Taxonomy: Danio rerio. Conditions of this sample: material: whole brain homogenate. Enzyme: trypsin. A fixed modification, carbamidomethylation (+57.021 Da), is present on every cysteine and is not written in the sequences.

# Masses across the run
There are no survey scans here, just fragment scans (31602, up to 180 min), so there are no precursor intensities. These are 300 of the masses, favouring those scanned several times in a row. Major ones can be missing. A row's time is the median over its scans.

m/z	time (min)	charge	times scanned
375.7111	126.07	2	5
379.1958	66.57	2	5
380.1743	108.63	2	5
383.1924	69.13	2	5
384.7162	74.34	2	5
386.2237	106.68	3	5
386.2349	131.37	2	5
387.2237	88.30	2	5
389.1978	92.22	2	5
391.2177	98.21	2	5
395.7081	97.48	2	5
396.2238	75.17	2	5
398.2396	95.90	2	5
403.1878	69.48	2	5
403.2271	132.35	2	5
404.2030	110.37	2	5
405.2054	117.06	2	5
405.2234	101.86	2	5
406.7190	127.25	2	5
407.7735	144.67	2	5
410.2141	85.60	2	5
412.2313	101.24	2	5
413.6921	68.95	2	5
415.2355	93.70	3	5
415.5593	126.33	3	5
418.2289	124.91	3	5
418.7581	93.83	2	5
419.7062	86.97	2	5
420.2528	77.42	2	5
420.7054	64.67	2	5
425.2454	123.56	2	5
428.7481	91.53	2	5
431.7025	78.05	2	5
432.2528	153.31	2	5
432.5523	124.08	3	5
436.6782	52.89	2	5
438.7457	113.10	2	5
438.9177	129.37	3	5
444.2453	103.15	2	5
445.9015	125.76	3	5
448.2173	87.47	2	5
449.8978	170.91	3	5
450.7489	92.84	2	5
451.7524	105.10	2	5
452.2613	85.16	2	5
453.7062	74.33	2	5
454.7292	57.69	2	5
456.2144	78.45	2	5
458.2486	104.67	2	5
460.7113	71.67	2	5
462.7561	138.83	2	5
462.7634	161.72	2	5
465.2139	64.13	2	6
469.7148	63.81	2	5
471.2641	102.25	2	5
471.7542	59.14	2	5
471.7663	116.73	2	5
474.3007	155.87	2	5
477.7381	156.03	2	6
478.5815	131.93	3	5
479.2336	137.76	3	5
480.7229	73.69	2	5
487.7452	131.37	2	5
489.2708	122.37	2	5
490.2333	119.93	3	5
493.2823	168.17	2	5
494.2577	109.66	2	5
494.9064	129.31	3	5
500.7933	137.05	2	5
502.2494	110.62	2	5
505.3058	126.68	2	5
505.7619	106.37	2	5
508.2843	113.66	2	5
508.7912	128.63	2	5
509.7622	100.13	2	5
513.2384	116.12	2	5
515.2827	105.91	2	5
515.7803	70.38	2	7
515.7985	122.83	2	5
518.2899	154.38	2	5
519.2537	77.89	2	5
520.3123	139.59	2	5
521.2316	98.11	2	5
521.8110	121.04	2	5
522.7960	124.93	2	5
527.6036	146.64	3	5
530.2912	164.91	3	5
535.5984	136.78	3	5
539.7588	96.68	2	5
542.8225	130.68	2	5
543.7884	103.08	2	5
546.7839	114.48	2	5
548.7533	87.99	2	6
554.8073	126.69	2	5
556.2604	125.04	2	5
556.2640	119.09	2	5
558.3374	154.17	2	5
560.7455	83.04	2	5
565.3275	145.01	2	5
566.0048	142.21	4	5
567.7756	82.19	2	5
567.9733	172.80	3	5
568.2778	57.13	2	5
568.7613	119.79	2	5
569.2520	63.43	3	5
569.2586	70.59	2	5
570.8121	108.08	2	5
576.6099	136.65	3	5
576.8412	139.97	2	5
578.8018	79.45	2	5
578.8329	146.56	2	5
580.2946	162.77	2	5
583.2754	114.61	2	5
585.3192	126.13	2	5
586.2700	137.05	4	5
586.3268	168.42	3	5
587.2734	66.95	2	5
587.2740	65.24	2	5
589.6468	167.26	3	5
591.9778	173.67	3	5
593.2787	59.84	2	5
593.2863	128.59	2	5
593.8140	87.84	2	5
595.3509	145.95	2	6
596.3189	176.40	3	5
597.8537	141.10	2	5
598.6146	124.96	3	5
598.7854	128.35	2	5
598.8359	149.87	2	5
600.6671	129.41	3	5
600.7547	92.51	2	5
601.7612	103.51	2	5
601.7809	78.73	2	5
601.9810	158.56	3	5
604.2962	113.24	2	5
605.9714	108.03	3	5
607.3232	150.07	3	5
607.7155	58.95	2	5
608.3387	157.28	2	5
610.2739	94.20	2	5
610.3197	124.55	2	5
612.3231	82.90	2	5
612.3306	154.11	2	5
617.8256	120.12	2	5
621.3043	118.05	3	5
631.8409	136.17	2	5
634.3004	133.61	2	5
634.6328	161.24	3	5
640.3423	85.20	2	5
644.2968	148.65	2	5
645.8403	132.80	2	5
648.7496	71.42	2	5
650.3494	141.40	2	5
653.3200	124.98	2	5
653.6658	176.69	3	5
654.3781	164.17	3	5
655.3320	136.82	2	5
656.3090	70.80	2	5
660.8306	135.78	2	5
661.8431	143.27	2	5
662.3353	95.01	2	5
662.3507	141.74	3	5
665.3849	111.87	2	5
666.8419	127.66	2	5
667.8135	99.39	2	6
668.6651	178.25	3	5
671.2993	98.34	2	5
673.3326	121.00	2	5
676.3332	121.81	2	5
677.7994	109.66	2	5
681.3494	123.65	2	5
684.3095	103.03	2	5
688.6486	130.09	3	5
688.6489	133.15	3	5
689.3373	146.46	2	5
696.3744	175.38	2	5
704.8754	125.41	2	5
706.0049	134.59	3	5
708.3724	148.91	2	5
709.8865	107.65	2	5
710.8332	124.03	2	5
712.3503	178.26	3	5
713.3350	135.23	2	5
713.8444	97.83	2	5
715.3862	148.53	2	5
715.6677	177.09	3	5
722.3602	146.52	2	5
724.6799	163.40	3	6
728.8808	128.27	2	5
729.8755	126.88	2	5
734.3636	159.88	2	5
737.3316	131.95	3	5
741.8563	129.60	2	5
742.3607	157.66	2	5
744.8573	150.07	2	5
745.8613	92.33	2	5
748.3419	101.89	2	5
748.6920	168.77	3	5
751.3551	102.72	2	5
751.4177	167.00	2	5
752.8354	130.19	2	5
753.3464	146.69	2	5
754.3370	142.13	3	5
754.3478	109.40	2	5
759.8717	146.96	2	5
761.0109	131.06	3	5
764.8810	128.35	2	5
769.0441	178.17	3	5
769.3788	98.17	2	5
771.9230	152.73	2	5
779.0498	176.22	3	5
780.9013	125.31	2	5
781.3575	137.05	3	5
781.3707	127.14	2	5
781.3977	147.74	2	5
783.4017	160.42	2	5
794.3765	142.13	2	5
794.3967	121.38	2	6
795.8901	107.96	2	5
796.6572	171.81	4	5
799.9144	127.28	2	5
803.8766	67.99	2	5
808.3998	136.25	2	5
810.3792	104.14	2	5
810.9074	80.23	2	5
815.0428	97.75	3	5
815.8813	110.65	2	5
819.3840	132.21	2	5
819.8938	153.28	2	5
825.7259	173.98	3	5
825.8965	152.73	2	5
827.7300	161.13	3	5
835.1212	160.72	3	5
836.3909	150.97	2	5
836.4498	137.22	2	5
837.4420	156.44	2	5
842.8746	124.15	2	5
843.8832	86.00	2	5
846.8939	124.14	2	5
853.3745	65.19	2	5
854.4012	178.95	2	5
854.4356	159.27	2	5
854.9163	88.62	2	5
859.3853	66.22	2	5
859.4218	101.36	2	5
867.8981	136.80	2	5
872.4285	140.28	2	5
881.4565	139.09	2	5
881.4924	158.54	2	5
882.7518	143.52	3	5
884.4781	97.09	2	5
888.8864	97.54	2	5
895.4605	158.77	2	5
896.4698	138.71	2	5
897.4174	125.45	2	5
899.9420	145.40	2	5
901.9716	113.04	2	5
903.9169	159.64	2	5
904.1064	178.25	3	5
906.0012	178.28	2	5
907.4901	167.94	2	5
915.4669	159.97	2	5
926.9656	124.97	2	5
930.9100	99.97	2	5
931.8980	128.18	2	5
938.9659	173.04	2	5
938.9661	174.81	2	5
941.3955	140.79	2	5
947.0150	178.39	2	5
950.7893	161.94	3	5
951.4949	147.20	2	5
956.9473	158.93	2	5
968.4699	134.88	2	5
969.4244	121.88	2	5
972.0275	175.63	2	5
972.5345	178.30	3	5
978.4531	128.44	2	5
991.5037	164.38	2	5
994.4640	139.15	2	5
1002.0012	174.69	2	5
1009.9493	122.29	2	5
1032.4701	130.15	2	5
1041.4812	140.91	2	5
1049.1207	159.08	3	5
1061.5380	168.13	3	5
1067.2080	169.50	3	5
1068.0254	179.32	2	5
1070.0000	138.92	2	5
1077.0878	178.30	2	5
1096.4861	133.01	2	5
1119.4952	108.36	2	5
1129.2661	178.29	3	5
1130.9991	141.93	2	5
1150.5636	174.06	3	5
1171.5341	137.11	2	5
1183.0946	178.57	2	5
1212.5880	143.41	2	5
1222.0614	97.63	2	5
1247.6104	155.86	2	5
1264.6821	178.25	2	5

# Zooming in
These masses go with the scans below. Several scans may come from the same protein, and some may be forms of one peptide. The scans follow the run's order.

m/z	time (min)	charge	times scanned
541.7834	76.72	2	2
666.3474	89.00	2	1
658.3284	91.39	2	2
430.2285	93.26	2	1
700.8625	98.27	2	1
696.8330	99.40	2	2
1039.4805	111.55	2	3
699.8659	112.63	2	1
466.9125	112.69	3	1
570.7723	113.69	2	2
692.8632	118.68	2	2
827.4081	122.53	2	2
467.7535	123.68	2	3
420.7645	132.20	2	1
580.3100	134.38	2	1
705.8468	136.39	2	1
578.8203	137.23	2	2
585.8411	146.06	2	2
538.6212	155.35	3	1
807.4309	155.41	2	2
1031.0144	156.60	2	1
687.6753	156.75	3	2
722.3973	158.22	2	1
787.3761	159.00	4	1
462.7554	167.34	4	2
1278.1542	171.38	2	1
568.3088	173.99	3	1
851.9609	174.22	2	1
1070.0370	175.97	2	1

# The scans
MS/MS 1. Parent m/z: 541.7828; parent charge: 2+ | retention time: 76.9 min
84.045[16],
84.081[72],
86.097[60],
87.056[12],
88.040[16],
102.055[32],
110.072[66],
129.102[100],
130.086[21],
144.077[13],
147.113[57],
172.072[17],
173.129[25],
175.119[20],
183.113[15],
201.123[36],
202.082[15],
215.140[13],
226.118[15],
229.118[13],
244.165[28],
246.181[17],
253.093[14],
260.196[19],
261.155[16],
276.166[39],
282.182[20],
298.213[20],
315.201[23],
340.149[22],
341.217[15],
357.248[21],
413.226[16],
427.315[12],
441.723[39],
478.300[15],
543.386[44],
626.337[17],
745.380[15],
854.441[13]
Proposed sequence: SLHDQLQNK (prob. 0.99)
Protein: Ribosome-binding protein 1a (rrbp1a, B8A4D7)
Marked peaks: y1 = 147.113, y2 = 261.155, y6 = 745.380, y7 2+ = 441.723, b2 = 201.123, y1-H2O = 129.102, y1-NH3 = 130.086, b2-H2O = 183.113, a2 = 173.129, imm(Q-NH3) = 84.045, imm(K-NH3) = 84.081, imm(L/I) = 86.097, imm(N) = 87.056, imm(D) = 88.040, imm(H) = 110.072

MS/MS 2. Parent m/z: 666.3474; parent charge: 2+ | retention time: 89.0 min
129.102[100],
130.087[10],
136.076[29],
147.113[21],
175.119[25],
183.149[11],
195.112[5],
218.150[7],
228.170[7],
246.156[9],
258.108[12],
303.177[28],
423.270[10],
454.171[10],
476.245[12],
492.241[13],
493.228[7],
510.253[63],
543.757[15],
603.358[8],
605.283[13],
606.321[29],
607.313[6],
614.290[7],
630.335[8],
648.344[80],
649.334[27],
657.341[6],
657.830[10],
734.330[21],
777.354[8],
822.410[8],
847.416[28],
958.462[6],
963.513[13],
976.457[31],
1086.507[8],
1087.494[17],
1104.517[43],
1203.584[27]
Proposed sequence: KVQELEETAER (prob. 0.99)
Protein: Ribosome-binding protein 1a (rrbp1a, B8A4D7)
Marked peaks: y1 = 175.119, y4 = 476.245, y5 = 605.283, y6 = 734.330, y7 = 847.416, y8 = 976.457, y9 = 1104.517, y10 = 1203.584, b2 = 228.170, y9-H2O = 1086.507, y9-NH3 = 1087.494, y9-H2O 2+ = 543.757, p-H2O 2+ = 657.341, p-NH3 2+ = 657.830

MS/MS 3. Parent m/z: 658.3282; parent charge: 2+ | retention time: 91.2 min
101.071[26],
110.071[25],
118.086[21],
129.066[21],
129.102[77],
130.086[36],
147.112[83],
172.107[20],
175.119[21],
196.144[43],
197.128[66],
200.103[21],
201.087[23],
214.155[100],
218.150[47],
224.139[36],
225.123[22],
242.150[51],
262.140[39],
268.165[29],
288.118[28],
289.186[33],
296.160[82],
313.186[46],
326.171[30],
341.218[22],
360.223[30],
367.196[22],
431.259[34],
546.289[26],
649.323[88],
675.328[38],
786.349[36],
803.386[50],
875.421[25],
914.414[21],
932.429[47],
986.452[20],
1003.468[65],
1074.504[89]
Proposed sequence: QLAAEQEDAAAAK (prob. 0.99)
Protein: Ribosome-binding protein 1a (rrbp1a, B8A4D7)
Marked peaks: y1 = 147.112, y2 = 218.150, y3 = 289.186, y4 = 360.223, y5 = 431.259, y6 = 546.289, y7 = 675.328, y8 = 803.386, y9 = 932.429, y10 = 1003.468, y11 = 1074.504, b2 = 242.150, b3 = 313.186, y1-H2O = 129.102, y1-NH3 = 130.086, y9-H2O = 914.414, b2-H2O = 224.139, b2-NH3 = 225.123, b3-NH3 = 296.160, b4-NH3 = 367.196, a1 = 101.071, a2 = 214.155, p-H2O 2+ = 649.323, int AE = 201.087

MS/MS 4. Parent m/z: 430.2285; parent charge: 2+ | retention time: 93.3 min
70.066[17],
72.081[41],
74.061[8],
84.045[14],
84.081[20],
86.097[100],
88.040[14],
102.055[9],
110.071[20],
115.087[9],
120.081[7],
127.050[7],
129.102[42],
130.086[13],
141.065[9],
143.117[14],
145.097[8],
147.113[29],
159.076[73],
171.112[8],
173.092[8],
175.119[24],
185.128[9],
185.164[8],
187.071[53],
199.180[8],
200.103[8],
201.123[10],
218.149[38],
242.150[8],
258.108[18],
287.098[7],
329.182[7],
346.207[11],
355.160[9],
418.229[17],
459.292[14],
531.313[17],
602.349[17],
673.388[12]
Proposed sequence: DAAALAEAK (prob. 0.99)
Protein: Ribosome-binding protein 1a (rrbp1a, B8A4D7)
Marked peaks: y1 = 147.113, y2 = 218.149, y4 = 418.229, y5 = 531.313, y6 = 602.349, y7 = 673.388, b2 = 187.071, b3 = 258.108, y1-H2O = 129.102, y1-NH3 = 130.086, y2-NH3 = 201.123, y3-H2O = 329.182, a1 = 88.040, a2 = 159.076, int AL = 185.128, imm(E-H2O) = 84.045, imm(K-NH3) = 84.081, imm(L/I) = 86.097, imm(E) = 102.055

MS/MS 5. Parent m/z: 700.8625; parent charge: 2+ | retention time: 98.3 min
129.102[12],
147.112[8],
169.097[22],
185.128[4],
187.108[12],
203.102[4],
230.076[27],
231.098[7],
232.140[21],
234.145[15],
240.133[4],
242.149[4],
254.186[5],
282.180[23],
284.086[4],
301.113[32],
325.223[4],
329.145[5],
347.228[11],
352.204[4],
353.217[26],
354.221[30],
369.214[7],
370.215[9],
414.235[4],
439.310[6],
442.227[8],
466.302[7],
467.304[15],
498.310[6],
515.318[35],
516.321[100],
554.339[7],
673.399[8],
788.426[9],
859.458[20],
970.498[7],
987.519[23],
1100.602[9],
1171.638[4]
Proposed sequence: NDALQADEQLRK (prob. 0.99)
Protein: Ribosome-binding protein 1a (rrbp1a, B8A4D7)
Marked peaks: y1 = 147.112, y5 = 673.399, y6 = 788.426, y7 = 859.458, y8 = 987.519, y9 = 1100.602, y10 = 1171.638, b2 = 230.076, b3 = 301.113, y1-H2O = 129.102, y8-NH3 = 970.498, b3-NH3 = 284.086

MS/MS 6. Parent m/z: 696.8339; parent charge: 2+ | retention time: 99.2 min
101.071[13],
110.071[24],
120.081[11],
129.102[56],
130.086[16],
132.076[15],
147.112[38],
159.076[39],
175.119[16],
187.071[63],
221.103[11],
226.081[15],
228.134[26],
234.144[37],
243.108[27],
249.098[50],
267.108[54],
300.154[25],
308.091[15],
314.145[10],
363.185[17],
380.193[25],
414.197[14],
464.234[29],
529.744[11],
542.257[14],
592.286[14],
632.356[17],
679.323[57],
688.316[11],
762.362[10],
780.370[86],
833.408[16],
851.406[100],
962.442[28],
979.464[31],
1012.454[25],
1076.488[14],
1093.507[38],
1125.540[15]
Proposed sequence: DALNQATSQTESK (prob. 0.99)
Protein: Ribosome-binding protein 1a (rrbp1a, B8A4D7)
Marked peaks: y1 = 147.112, y2 = 234.144, y3 = 363.185, y4 = 464.234, y5 = 592.286, y6 = 679.323, y7 = 780.370, y8 = 851.406, y9 = 979.464, y10 = 1093.507, b2 = 187.071, b3 = 300.154, b4 = 414.197, b5 = 542.257, y1-H2O = 129.102, y1-NH3 = 130.086, y7-H2O = 762.362, y9-NH3 = 962.442, y10-NH3 = 1076.488, a2 = 159.076, p-NH3 2+ = 688.316, int LN = 228.134, int NQ = 243.108, int NQA = 314.145, imm(Q) = 101.071

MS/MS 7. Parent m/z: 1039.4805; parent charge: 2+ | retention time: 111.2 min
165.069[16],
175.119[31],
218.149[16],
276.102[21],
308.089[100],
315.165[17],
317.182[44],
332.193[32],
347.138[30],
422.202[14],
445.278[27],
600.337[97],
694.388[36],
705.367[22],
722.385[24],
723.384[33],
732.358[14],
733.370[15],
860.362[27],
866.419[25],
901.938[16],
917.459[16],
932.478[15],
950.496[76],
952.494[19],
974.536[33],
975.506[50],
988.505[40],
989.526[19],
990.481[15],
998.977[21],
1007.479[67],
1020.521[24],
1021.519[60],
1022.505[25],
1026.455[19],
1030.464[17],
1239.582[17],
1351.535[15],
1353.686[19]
Proposed sequence: M[Oxidation]QASYQDHLAESQQLNAK (prob. 0.90)
Protein: Ribosome-binding protein 1a (rrbp1a, B8A4D7)
Marked peaks: y2 = 218.149, y3 = 332.193, y4 = 445.278, y8 = 917.459, y9 = 988.505, y12 = 1353.686, y15 2+ = 866.419, y16 2+ = 901.938, b2 = 276.102, b3 = 347.138, y3-NH3 = 315.165, y13-H2O 2+ = 732.358, p-CH4SO 2+ = 1007.479

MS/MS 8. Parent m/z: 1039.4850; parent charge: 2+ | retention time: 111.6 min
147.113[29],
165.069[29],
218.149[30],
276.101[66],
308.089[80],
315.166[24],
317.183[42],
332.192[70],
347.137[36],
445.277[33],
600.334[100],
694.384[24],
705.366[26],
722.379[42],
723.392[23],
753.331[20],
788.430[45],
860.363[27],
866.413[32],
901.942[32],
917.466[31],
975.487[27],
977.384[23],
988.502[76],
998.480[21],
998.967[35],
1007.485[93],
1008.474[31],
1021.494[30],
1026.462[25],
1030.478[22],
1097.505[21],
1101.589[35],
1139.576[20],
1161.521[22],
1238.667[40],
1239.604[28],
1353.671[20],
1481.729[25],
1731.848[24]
Same precursor as scan 7 and at about the same time. Recurring here: scan 7's y2, y3, y4, y8, y9, y12, y15 2+ and y16 2+.
Proposed sequence: M[Oxidation]QASYQDHLAESQQLNAK (prob. 0.99)
Protein: Ribosome-binding protein 1a (rrbp1a, B8A4D7)
Marked peaks: y1 = 147.113, y2 = 218.149, y3 = 332.192, y4 = 445.277, y7 = 788.430, y8 = 917.466, y9 = 988.502, y10 = 1101.589, y12 = 1353.671, y13 = 1481.729, y15 = 1731.848, y15 2+ = 866.413, y16 2+ = 901.942, b2 = 276.101, b3 = 347.137, b8 = 977.384, y3-NH3 = 315.166, b9-CH4SO = 1026.462, b10-CH4SO = 1097.505, p-CH4SO 2+ = 1007.485, p-H2O 2+ = 1030.478

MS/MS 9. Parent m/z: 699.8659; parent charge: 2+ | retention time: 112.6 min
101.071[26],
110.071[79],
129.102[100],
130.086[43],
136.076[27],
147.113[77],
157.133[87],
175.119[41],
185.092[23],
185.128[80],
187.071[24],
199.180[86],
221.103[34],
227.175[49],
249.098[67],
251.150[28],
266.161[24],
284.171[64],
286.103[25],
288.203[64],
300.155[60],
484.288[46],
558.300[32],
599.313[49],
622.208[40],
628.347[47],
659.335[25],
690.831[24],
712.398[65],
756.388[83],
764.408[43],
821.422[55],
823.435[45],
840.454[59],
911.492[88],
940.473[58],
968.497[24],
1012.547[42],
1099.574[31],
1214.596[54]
Proposed sequence: LADSTAQLDSLHK (prob. 0.99)
Protein: Ribosome-binding protein 1a (rrbp1a, B8A4D7)
Marked peaks: y1 = 147.113, y2 = 284.171, y4 = 484.288, y5 = 599.313, y6 = 712.398, y7 = 840.454, y8 = 911.492, y9 = 1012.547, y10 = 1099.574, y11 = 1214.596, b2 = 185.128, b3 = 300.155, y1-H2O = 129.102, y1-NH3 = 130.086, y2-H2O = 266.161, y7-NH3 = 823.435, a2 = 157.133, int AD = 187.071, int LH = 251.150, imm(Q) = 101.071, imm(H) = 110.071

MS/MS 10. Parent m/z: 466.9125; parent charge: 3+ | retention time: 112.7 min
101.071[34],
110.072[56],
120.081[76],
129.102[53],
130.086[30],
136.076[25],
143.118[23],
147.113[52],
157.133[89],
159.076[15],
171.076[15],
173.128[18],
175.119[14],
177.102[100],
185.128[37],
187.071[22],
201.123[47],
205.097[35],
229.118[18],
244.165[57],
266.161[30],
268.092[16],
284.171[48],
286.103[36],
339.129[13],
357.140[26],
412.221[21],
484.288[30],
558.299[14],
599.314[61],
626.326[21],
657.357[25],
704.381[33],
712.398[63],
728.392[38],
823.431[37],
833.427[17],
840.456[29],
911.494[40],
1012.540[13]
Same neutral mass as scan 9, at another charge and at about the same time. Shared peaks include scan 9's y1, y2, y4, y5, y6, y7, y8 and y9.
Proposed sequence: LADSTAQLDSLHK (prob. 0.99)
Protein: Ribosome-binding protein 1a (rrbp1a, B8A4D7)
Marked peaks: y1 = 147.113, y2 = 284.171, y4 = 484.288, y5 = 599.314, y6 = 712.398, y7 = 840.456, y8 = 911.494, y9 = 1012.540, b2 = 185.128, y1-H2O = 129.102, y1-NH3 = 130.086, y2-H2O = 266.161, y7-NH3 = 823.431, y7-NH3 2+ = 412.221, a2 = 157.133, int AD-CO = 159.076, int SL-CO = 173.128, int AD = 187.071, int SL = 201.123, int LD = 229.118, imm(Q) = 101.071, imm(H) = 110.072

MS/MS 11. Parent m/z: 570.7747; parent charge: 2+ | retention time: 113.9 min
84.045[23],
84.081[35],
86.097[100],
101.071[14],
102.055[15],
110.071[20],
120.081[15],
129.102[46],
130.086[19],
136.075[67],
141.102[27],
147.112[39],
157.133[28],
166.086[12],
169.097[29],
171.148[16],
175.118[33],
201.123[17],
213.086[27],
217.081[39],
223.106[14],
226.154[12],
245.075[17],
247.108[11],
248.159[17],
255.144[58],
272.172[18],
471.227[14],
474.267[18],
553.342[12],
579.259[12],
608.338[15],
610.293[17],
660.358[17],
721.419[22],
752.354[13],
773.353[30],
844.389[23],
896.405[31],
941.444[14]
Proposed sequence: ETSYEEALAK (prob. 0.60)
Protein: Ribosome-binding protein 1a (rrbp1a, B8A4D7), if the peptide is right
Marked peaks: y1 = 147.112, y6 = 660.358, y1-H2O = 129.102, y1-NH3 = 130.086, y2-NH3 = 201.123, b2-H2O = 213.086, a1 = 102.055, imm(E-H2O) = 84.045, imm(K-NH3) = 84.081, imm(L/I) = 86.097, imm(Y) = 136.075

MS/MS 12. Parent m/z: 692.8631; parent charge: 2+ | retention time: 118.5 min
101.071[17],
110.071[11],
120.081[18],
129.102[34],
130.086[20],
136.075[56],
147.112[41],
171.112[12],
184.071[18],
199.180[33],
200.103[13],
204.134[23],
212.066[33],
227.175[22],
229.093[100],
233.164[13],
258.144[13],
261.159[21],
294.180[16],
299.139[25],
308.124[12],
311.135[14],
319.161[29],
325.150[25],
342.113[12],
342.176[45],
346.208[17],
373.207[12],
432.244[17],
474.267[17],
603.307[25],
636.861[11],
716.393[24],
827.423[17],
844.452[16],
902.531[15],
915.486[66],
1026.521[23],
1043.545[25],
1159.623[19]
Proposed sequence: NNLQAQLEQAQK (prob. 0.99)
Protein: Ribosome-binding protein 1a (rrbp1a, B8A4D7)
Marked peaks: y1 = 147.112, y3 = 346.208, y4 = 474.267, y5 = 603.307, y6 = 716.393, y7 = 844.452, y8 = 915.486, y9 = 1043.545, b2 = 229.093, b3 = 342.176, y1-H2O = 129.102, y1-NH3 = 130.086, y2-NH3 = 258.144, y7-NH3 = 827.423, y9-NH3 = 1026.521, b2-NH3 = 212.066, b3-NH3 = 325.150, int QA = 200.103, imm(Q) = 101.071

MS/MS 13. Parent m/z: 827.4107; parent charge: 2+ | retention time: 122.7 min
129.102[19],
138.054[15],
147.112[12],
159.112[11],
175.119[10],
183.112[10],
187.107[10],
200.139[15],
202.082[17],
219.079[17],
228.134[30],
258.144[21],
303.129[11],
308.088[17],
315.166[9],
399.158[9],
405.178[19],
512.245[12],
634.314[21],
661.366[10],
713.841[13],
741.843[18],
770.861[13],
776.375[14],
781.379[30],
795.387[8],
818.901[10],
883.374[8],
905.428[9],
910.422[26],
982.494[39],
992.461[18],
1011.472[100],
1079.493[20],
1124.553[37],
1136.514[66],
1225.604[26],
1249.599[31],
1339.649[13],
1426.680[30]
Proposed sequence: INSNTITEFSERDK (prob. 0.99)
Protein: Sodium/potassium-transporting ATPase subunit beta (atp1b2a, A0A8M9PKU7)
Marked peaks: y1 = 147.112, y5 = 634.314, y6 = 781.379, y7 = 910.422, y8 = 1011.472, y9 = 1124.553, y10 = 1225.604, y11 = 1339.649, y12 = 1426.680, y12 2+ = 713.841, y13 2+ = 770.861, b2 = 228.134, b3 = 315.166, y1-H2O = 129.102, b5-H2O = 512.245, a2 = 200.139, p-NH3 2+ = 818.901, int NS = 202.082, int SNT = 303.129
Likely also present: SVAM[Oxidation]LGSSEDNTALSR (2+, m/z 827.39): y1 = 175.119, b2 = 187.107, b3 = 258.144, b4 = 405.178, y8 = 905.428, y9 = 992.461, y10 = 1079.493, y11 = 1136.514, y12 = 1249.599

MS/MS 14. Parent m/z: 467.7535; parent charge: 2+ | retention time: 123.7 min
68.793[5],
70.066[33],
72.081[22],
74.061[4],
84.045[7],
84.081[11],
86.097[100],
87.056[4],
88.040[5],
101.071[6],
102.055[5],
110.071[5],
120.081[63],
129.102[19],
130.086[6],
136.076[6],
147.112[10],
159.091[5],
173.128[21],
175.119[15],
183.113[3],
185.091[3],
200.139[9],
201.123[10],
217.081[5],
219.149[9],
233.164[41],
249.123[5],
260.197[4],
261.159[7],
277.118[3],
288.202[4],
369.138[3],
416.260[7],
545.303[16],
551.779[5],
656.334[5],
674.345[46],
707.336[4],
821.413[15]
Proposed sequence: LFEEQIR (prob. 0.95)
Protein: Ribosome-binding protein 1a (rrbp1a, B8A4D7)
Marked peaks: y1 = 175.119, y2 = 288.202, y3 = 416.260, y4 = 545.303, y5 = 674.345, y6 = 821.413, b2 = 261.159, y5-H2O = 656.334, a2 = 233.164, int FE-CO = 249.123, int FE = 277.118, imm(E-H2O) = 84.045, imm(L/I) = 86.097, imm(Q) = 101.071, imm(E) = 102.055, imm(F) = 120.081

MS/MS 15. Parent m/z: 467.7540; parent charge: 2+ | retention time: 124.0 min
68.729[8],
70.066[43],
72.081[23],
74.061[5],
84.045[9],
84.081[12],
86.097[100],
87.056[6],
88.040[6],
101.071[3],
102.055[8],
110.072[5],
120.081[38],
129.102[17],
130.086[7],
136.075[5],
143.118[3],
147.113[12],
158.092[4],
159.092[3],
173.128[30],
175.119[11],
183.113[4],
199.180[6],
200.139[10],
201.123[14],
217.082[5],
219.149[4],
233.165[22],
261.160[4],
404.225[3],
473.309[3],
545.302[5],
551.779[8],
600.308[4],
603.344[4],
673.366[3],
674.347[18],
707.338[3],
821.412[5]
The same precursor as scan 14 and at about the same time. Shared peaks include scan 14's b2, y1, y4, y5 and y6.
Proposed sequence: LFEEQIR (prob. 0.70)
Protein: Ribosome-binding protein 1a (rrbp1a, B8A4D7), if the peptide is right
Marked peaks: y1 = 175.119, y4 = 545.302, y5 = 674.347, y6 = 821.412, b2 = 261.160, y1-NH3 = 158.092, a2 = 233.165, imm(E-H2O) = 84.045, imm(L/I) = 86.097, imm(Q) = 101.071, imm(E) = 102.055, imm(F) = 120.081

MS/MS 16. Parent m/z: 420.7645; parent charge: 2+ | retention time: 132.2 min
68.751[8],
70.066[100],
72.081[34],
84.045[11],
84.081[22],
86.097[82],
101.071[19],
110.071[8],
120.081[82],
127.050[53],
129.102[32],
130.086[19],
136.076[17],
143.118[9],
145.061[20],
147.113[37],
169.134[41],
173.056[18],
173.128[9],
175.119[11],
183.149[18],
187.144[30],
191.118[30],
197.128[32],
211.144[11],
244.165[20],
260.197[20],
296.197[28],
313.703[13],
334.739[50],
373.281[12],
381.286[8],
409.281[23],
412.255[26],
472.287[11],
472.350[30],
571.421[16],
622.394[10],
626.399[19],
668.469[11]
Proposed sequence: GDPVVLLK (prob. 0.99)
Protein: Ribosome-binding protein 1a (rrbp1a, B8A4D7)
Marked peaks: y1 = 147.113, y2 = 260.197, y3 = 373.281, y4 = 472.350, y5 = 571.421, y6 = 668.469, y6 2+ = 334.739, b2 = 173.056, y1-H2O = 129.102, y1-NH3 = 130.086, a2 = 145.061, int PV-CO = 169.134, int PV = 197.128, int PVV = 296.197, int PVVL = 409.281, imm(P) = 70.066, imm(V) = 72.081, imm(K-NH3) = 84.081, imm(L/I) = 86.097

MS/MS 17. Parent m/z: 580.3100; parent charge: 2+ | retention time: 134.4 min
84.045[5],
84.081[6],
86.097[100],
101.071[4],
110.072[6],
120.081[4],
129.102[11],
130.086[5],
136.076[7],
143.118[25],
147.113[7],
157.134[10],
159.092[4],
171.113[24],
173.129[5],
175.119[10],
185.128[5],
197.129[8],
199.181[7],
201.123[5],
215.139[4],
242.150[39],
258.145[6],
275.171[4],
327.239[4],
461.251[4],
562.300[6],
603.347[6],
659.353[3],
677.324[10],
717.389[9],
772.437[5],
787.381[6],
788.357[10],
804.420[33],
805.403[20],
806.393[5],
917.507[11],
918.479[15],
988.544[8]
Proposed sequence: AGIIQDTWQK (prob. 0.99)
Protein: Ribosome-binding protein 1a (rrbp1a, B8A4D7)
Marked peaks: y1 = 147.113, y2 = 275.171, y3 = 461.251, y4 = 562.300, y5 = 677.324, b3 = 242.150, y1-H2O = 129.102, y1-NH3 = 130.086, y2-NH3 = 258.145, y6-H2O = 787.381, y6-NH3 = 788.357, a2 = 101.071, imm(Q-NH3) = 84.045, imm(K-NH3) = 84.081, imm(L/I) = 86.097, imm(W) = 159.092
Likely also present: GLALSNSEVIR (2+, m/z 579.83): b2 = 171.113, y1 = 175.119, y5 = 603.347, y6 = 717.389, y7 = 804.420, y8 = 917.507, y9 = 988.544

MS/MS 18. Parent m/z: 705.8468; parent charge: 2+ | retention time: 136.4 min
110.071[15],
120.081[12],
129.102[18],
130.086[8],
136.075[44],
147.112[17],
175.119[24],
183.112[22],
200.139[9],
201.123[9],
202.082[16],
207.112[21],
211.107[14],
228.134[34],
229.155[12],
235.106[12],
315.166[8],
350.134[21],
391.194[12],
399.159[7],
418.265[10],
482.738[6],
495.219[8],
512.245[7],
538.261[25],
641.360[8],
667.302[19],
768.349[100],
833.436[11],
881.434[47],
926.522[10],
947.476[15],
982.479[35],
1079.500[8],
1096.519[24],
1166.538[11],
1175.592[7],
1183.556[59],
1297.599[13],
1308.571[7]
Against scan 13, the neutral mass is about 243.13 Da lighter. Shared peaks include scan 13's b2 and b3. Moved by the same mass: scan 13's y5 to 391.194 (y3 here), y6 to 538.261 (y4 here), y7 to 667.302 (y5 here), y8 to 768.349 (y6 here), y9 to 881.434 (y7 here).
Proposed sequence: INSNTITEFSER (prob. 0.99)
Protein: Sodium/potassium-transporting ATPase subunit beta (atp1b2a, A0A8M9PKU7)
Marked peaks: y1 = 175.119, y3 = 391.194, y4 = 538.261, y5 = 667.302, y6 = 768.349, y7 = 881.434, y8 = 982.479, y9 = 1096.519, y10 = 1183.556, y11 = 1297.599, b2 = 228.134, b3 = 315.166, y8-H2O 2+ = 482.738, y9-NH3 = 1079.500, y10-NH3 = 1166.538, b2-NH3 = 211.107, b5-H2O = 512.245, a2 = 200.139, int NS = 202.082, int FS-CO = 207.112, int FS = 235.106, imm(F) = 120.081

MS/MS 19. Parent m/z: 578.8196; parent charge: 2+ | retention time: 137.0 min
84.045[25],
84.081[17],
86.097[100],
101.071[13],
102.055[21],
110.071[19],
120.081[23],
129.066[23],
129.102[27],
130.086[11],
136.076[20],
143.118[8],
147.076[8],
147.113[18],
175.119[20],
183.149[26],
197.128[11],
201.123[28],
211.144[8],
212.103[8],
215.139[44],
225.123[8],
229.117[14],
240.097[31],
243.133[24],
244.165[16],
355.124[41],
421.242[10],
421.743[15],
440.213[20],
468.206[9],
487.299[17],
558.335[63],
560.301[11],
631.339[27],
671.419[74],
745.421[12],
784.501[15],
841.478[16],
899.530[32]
Proposed sequence: EQDIIALQAR (prob. 0.99)
Protein: Ribosome-binding protein 1a (rrbp1a, B8A4D7)
Marked peaks: y1 = 175.119, y4 = 487.299, y5 = 558.335, y6 = 671.419, y7 = 784.501, y8 = 899.530, b2-H2O = 240.097, b3-H2O = 355.124, b4-H2O = 468.206, a1 = 102.055, int DI-CO = 201.123, int DI = 229.117, imm(E-H2O) = 84.045, imm(L/I) = 86.097, imm(Q) = 101.071

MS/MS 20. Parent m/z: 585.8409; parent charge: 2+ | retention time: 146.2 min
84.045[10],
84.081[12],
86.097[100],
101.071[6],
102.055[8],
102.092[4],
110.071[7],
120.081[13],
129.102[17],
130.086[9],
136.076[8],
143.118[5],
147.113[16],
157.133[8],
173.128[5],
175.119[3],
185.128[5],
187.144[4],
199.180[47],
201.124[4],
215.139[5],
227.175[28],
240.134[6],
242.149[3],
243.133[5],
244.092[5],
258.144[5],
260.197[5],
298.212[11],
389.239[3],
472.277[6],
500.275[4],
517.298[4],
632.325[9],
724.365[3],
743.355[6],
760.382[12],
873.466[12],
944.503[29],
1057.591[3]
Proposed sequence: LLALQDQLEK (prob. 0.99)
Protein: Ribosome-binding protein 1a (rrbp1a, B8A4D7)
Marked peaks: y1 = 147.113, y3 = 389.239, y4 = 517.298, y5 = 632.325, y6 = 760.382, y7 = 873.466, y8 = 944.503, y9 = 1057.591, b2 = 227.175, b3 = 298.212, y1-H2O = 129.102, y1-NH3 = 130.086, y2-H2O = 258.144, y4-NH3 = 500.275, y6-NH3 = 743.355, a2 = 199.180, int LA-CO = 157.133, int LA = 185.128, int LE-CO = 215.139, int LQ = 242.149, int LE = 243.133, int QD = 244.092, imm(E-H2O) = 84.045, imm(K-NH3) = 84.081, imm(L/I) = 86.097, imm(Q) = 101.071, imm(E) = 102.055

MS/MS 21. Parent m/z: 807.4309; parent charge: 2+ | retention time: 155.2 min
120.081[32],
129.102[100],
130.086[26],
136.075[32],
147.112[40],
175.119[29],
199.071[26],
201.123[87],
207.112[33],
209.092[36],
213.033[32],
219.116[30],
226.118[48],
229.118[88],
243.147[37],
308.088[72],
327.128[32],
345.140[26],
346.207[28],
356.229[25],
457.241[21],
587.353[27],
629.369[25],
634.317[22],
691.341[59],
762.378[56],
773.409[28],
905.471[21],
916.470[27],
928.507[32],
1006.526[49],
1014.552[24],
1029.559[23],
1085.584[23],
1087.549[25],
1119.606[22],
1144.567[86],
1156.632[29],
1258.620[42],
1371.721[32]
Proposed sequence: NKLNDLEEALQQAK (prob. 0.90)
Marked peaks: y1 = 147.112, y3 = 346.207, y5 = 587.353, y8 = 916.470, y9 = 1029.559, y10 = 1144.567, y11 = 1258.620, y12 = 1371.721, b2 = 243.147, b3 = 356.229, y1-H2O = 129.102, y1-NH3 = 130.086, y2-NH3 = 201.123, y4-NH3 = 457.241, b2-NH3 = 226.118

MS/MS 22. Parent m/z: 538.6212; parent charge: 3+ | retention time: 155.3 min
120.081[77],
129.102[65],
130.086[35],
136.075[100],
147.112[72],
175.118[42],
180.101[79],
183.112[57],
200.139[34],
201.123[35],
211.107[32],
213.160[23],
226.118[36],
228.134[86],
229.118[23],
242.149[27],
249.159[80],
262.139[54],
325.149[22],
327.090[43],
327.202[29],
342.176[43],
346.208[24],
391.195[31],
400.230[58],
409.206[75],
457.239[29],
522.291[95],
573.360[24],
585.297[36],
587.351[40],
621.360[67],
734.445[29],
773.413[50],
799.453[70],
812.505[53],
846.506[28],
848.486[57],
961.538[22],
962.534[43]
Same neutral mass as scan 21, in a different charge state and at about the same time. Shared peaks include that scan's y1, y3 and y5.
Proposed sequence: NKLNDLEEALQQAK (prob. 0.85); alternatively DTQIAALQGELQQAK (prob. 0.05)
Marked peaks, taking the likeliest candidate: y1 = 147.112, y3 = 346.208, y5 = 587.351, b5 = 585.297, y1-H2O = 129.102, y1-NH3 = 130.086, y2-H2O = 200.139, y2-NH3 = 201.123, y4-NH3 = 457.239, b2-NH3 = 226.118

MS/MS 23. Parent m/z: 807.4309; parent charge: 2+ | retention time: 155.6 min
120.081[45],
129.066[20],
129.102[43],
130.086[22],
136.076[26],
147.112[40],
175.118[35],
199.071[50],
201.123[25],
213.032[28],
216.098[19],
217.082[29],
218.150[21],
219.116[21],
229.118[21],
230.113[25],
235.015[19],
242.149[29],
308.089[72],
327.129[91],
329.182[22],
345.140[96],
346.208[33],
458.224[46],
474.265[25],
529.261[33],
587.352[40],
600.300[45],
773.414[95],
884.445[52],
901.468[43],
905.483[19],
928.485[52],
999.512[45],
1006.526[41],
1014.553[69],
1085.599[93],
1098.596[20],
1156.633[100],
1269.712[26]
Proposed sequence: DTQIAALQGELQQAK (prob. 0.99)
Protein: Ribosome-binding protein 1a (rrbp1a, B8A4D7)
Marked peaks: y1 = 147.112, y2 = 218.150, y3 = 346.208, y4 = 474.265, y5 = 587.352, y7 = 773.414, y8 = 901.468, y9 = 1014.553, y10 = 1085.599, y11 = 1156.633, y12 = 1269.712, b2 = 217.082, b3 = 345.140, b4 = 458.224, b5 = 529.261, b6 = 600.300, y1-H2O = 129.102, y1-NH3 = 130.086, y2-NH3 = 201.123, y3-NH3 = 329.182, y8-NH3 = 884.445, b2-H2O = 199.071, b3-H2O = 327.129, int TQ = 230.113, int QI = 242.149

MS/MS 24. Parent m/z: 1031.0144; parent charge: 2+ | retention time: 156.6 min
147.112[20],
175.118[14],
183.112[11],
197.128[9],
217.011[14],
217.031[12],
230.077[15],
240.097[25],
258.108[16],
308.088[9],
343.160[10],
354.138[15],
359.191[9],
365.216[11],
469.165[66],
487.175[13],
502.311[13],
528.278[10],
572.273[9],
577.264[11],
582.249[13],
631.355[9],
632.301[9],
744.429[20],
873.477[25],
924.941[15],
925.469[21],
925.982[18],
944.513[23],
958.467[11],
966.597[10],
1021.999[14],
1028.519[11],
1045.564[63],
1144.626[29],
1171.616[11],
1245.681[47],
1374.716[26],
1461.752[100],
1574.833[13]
Proposed sequence: EQNDISETVTAELEQARK (prob. 0.90)
Protein: Ribosome-binding protein 1a (rrbp1a, B8A4D7)
Marked peaks: y1 = 147.112, y4 = 502.311, y5 = 631.355, y6 = 744.429, y7 = 873.477, y8 = 944.513, y9 = 1045.564, y10 = 1144.626, y11 = 1245.681, y12 = 1374.716, y13 = 1461.752, y14 = 1574.833, b2 = 258.108, b4 = 487.175, y9-NH3 = 1028.519, b2-H2O = 240.097, b3-H2O = 354.138, b4-H2O = 469.165, b5-H2O = 582.249, p-H2O 2+ = 1021.999, int ND = 230.077, int NDI = 343.160

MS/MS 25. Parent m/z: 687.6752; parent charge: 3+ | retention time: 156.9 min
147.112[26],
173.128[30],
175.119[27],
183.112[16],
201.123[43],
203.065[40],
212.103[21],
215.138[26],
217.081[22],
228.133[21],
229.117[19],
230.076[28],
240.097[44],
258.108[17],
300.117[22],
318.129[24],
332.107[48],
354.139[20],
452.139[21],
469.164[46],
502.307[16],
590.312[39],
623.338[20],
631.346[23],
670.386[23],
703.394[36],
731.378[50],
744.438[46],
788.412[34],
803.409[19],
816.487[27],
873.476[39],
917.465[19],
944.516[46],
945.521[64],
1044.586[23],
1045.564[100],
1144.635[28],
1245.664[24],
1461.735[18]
The same neutral mass as scan 24, at another charge and at about the same time. The peaks in common include scan 24's y5, y6, y7, y8, y9, y10, y11 and y13.
Proposed sequence: EQNDISETVTAELEQARK (prob. 0.99)
Protein: Ribosome-binding protein 1a (rrbp1a, B8A4D7)
Marked peaks: y1 = 147.112, y4 = 502.307, y5 = 631.346, y6 = 744.438, y7 = 873.476, y8 = 944.516, y9 = 1045.564, y10 = 1144.635, y11 = 1245.664, y11 2+ = 623.338, y13 = 1461.735, y13 2+ = 731.378, b2 = 258.108, b2-H2O = 240.097, b3-H2O = 354.139, b4-H2O = 469.164, int IS-CO = 173.128, int IS-H2O = 183.112, int IS = 201.123, int SE = 217.081, int DI = 229.117, int ND = 230.076, int SET-H2O = 300.117, int SET = 318.129

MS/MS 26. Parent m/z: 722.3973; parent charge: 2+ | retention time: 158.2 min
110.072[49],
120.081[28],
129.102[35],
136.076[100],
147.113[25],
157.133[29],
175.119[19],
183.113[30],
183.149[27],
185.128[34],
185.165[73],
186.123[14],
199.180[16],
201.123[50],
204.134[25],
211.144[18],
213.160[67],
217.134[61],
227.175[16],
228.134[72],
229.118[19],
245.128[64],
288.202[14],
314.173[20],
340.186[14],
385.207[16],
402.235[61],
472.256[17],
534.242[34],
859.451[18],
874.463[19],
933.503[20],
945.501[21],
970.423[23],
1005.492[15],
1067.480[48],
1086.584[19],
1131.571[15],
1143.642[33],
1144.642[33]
Proposed sequence: PFINIETNLPASK (prob. 0.99)
Protein: D-dopachrome decarboxylase (ddt, Q6IQL4)
Marked peaks: y1 = 147.113, y4 = 402.235, y8 = 859.451, y10 = 1086.584, b2 = 245.128, b4 = 472.256, y1-H2O = 129.102, y4-NH3 = 385.207, a2 = 217.134, imm(F) = 120.081

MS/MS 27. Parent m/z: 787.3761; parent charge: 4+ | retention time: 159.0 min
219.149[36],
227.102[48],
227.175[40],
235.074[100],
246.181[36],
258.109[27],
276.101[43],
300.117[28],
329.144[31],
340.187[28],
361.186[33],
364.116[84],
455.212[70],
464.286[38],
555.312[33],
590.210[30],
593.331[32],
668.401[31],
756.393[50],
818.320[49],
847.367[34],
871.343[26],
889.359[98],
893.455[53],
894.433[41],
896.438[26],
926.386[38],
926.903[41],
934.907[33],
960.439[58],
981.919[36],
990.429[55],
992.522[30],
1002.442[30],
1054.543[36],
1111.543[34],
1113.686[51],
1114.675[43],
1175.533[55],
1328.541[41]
Proposed sequence: LLEAQLEEQLQSASTDSQSQSEEM[Oxidation]AHLK (prob. 0.90)
Protein: Ribosome-binding protein 1a (rrbp1a, B8A4D7)
Marked peaks: y8 = 960.439, y10 = 1175.533, y15 2+ = 847.367, y18 2+ = 990.429, b2 = 227.175, b5 = 555.312, b6 = 668.401, b9 = 1054.543, y18-NH3 2+ = 981.919, int EAQ = 329.144

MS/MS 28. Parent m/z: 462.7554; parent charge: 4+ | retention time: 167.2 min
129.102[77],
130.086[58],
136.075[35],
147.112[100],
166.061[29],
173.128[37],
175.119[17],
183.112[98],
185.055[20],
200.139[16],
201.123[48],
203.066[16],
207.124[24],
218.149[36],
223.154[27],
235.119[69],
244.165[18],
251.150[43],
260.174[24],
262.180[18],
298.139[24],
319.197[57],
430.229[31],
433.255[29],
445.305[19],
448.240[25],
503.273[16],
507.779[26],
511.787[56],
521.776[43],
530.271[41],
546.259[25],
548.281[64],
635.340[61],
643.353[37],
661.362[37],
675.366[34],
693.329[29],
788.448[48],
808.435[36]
Proposed sequence: EVLHSLFPHINIETAK (prob. 0.90)
Protein: Ribosome-binding protein 1a (rrbp1a, B8A4D7)
Marked peaks: y1 = 147.112, y2 = 218.149, y3 = 319.197, y4 = 448.240, y6 = 675.366, y7 = 788.448, y9 2+ = 511.787, y1-H2O = 129.102, y1-NH3 = 130.086, y2-H2O = 200.139, y4-H2O = 430.229, y9-NH3 2+ = 503.273, b5-H2O = 548.281, b6-H2O = 661.362, b7-H2O = 808.435, b9-H2O 2+ = 521.776, b11-H2O 2+ = 635.340, a2 = 201.123, int PH-CO = 207.124, int LH-CO = 223.154, int PH = 235.119, int LH = 251.150

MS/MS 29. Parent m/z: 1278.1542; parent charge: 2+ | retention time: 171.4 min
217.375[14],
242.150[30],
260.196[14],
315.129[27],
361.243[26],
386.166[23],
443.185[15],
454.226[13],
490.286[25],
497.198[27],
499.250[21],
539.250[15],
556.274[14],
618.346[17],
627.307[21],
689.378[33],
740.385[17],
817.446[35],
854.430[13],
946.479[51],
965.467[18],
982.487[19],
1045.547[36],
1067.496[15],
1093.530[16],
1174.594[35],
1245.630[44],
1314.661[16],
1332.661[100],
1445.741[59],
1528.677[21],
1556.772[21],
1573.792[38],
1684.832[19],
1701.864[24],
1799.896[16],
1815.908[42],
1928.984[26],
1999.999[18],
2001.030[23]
Proposed sequence: LQGEQALNQQLSAEVEQAQETLK (prob. 0.99)
Protein: Ribosome-binding protein 1a (rrbp1a, B8A4D7)
Marked peaks: y2 = 260.196, y3 = 361.243, y4 = 490.286, y5 = 618.346, y6 = 689.378, y7 = 817.446, y8 = 946.479, y9 = 1045.547, y10 = 1174.594, y11 = 1245.630, y12 = 1332.661, y13 = 1445.741, y14 = 1573.792, y15 = 1701.864, y16 = 1815.908, y17 = 1928.984, y18 = 1999.999, b2 = 242.150, b5 = 556.274, b6 = 627.307, b7 = 740.385, b8 = 854.430, b9 = 982.487, y12-H2O = 1314.661, y14-NH3 = 1556.772, y15-NH3 = 1684.832, b5-NH3 = 539.250, b9-NH3 = 965.467, b10-NH3 = 1093.530, int QGE = 315.129, int GEQA = 386.166, int QGEQ = 443.185

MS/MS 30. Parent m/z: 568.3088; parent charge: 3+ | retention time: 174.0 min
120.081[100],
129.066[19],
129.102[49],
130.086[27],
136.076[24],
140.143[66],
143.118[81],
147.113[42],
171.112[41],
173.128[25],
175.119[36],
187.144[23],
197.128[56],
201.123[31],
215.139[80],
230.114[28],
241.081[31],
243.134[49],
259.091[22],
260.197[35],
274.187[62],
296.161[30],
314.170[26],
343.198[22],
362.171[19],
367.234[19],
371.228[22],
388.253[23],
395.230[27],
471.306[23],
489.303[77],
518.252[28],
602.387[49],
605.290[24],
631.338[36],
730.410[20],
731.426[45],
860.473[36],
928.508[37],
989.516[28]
Proposed sequence: EIAVSTLEEELTQLK (prob. 0.99)
Protein: Ribosome-binding protein 1a (rrbp1a, B8A4D7)
Marked peaks: y1 = 147.113, y2 = 260.197, y3 = 388.253, y4 = 489.303, y5 = 602.387, y6 = 731.426, y7 = 860.473, y8 = 989.516, b2 = 243.134, b3 = 314.170, y1-H2O = 129.102, y1-NH3 = 130.086, y3-NH3 = 371.228, b3-H2O = 296.161, b4-H2O = 395.230, a2 = 215.139, int LTQ = 343.198

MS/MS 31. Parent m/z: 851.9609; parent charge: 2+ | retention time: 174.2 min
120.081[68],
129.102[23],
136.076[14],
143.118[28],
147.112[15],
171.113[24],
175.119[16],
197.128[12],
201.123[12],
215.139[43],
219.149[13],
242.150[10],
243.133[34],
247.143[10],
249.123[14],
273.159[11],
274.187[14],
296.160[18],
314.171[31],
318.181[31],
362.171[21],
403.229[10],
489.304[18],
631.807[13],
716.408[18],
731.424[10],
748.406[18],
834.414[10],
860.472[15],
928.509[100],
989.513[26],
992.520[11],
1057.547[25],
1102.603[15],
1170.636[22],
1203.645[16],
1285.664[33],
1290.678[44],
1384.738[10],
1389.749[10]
Same neutral mass as scan 30, at another charge and at about the same time. Shared peaks include scan 30's b2, b3, y1, y4, y6, y7 and y8.
Proposed sequence: EIAVSTLEEELTQLK (prob. 0.99)
Protein: Ribosome-binding protein 1a (rrbp1a, B8A4D7)
Marked peaks: y1 = 147.112, y4 = 489.304, y6 = 731.424, y7 = 860.472, y8 = 989.513, y9 = 1102.603, y10 = 1203.645, y11 = 1290.678, y12 = 1389.749, b2 = 243.133, b3 = 314.171, y1-H2O = 129.102, b3-H2O = 296.160, a2 = 215.139
Likely also present: AVFVDLEPTVIDEVR (2+, m/z 851.46): b2 = 171.113, y1 = 175.119, y2 = 274.187, b3 = 318.181, y3 = 403.229, y8 = 928.509, y9 = 1057.547, y10 = 1170.636, y11 = 1285.664, y12 = 1384.738

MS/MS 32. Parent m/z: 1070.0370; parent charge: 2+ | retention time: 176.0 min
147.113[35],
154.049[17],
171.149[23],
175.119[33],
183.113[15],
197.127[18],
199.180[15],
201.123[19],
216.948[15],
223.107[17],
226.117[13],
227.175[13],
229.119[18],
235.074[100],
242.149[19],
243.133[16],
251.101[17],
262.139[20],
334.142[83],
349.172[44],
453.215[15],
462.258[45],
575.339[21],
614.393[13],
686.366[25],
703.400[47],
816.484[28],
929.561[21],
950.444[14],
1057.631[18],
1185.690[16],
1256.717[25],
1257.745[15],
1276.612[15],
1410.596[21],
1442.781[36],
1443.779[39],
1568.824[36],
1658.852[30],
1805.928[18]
Proposed sequence: SM[Oxidation]VFSEGEAQQLIQILSDK (prob. 0.99)
Protein: Ribosome-binding protein 1a (rrbp1a, B8A4D7)
Marked peaks: y1 = 147.113, y2 = 262.139, y3 = 349.172, y4 = 462.258, y5 = 575.339, y6 = 703.400, y7 = 816.484, y8 = 929.561, y9 = 1057.631, y10 = 1185.690, y11 = 1256.717, y13 = 1442.781, y15 = 1658.852, y16 = 1805.928, b2 = 235.074, b3 = 334.142, y6-NH3 = 686.366, int LS-H2O = 183.113, int LI-CO = 199.180, int LS = 201.123, int LI = 227.175, int QL = 242.149, y13 iso1 = 1443.779

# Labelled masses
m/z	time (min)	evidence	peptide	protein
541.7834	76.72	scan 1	SLHDQLQNK	rrbp1a
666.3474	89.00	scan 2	KVQELEETAER	rrbp1a
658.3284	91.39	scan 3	QLAAEQEDAAAAK	rrbp1a
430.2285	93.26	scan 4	DAAALAEAK	rrbp1a
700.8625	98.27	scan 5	NDALQADEQLRK	rrbp1a
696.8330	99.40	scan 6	DALNQATSQTESK	rrbp1a
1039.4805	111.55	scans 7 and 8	M[Oxidation]QASYQDHLAESQQLNAK	rrbp1a
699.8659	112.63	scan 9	LADSTAQLDSLHK	rrbp1a
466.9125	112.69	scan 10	LADSTAQLDSLHK	rrbp1a
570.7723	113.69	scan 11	ETSYEEALAK (uncertain)	rrbp1a, if the peptide is right
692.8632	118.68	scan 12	NNLQAQLEQAQK	rrbp1a
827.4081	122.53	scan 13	INSNTITEFSERDK	atp1b2a
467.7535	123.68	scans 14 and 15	LFEEQIR	rrbp1a
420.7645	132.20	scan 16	GDPVVLLK	rrbp1a
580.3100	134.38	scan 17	AGIIQDTWQK	rrbp1a
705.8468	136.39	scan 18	INSNTITEFSER	atp1b2a
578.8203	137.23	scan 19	EQDIIALQAR	rrbp1a
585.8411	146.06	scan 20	LLALQDQLEK	rrbp1a
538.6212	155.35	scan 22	NKLNDLEEALQQAK	-
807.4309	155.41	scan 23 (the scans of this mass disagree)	DTQIAALQGELQQAK	rrbp1a
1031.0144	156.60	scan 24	EQNDISETVTAELEQARK	rrbp1a
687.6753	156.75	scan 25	EQNDISETVTAELEQARK	rrbp1a
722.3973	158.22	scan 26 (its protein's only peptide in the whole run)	PFINIETNLPASK	ddt (rests on one peptide)
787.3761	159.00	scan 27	LLEAQLEEQLQSASTDSQSQSEEM[Oxidation]AHLK	rrbp1a
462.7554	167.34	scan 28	EVLHSLFPHINIETAK	rrbp1a
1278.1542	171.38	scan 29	LQGEQALNQQLSAEVEQAQETLK	rrbp1a
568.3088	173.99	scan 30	EIAVSTLEEELTQLK	rrbp1a
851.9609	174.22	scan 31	EIAVSTLEEELTQLK	rrbp1a
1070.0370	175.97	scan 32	SM[Oxidation]VFSEGEAQQLIQILSDK	rrbp1a

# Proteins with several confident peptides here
- Scans 1, 2, 3, 4, 5, 6, 7, 8, 9, 10, 12, 14, 16, 17, 19, 20, 23, 24, 25, 27, 28, 29, 30, 31 and 32: 21 peptides of Ribosome-binding protein 1a (rrbp1a, B8A4D7). These scans cover residues 518-546, 551-558, 567-579, 611-648, 666-678, 701-712, 758-778, 815-832, 838-852, 879-893, 924-930, 940-952, 998-1013, 1109-1119, 1136-1163, 1228-1250 and 1316-1324 of its 1336 residues. Scans 11 and 15 may belong here too.
- Scans 13 and 18: 2 peptides of Sodium/potassium-transporting ATPase subunit beta (atp1b2a, A0A8M9PKU7). These scans cover residues 267-280 of its 293 residues.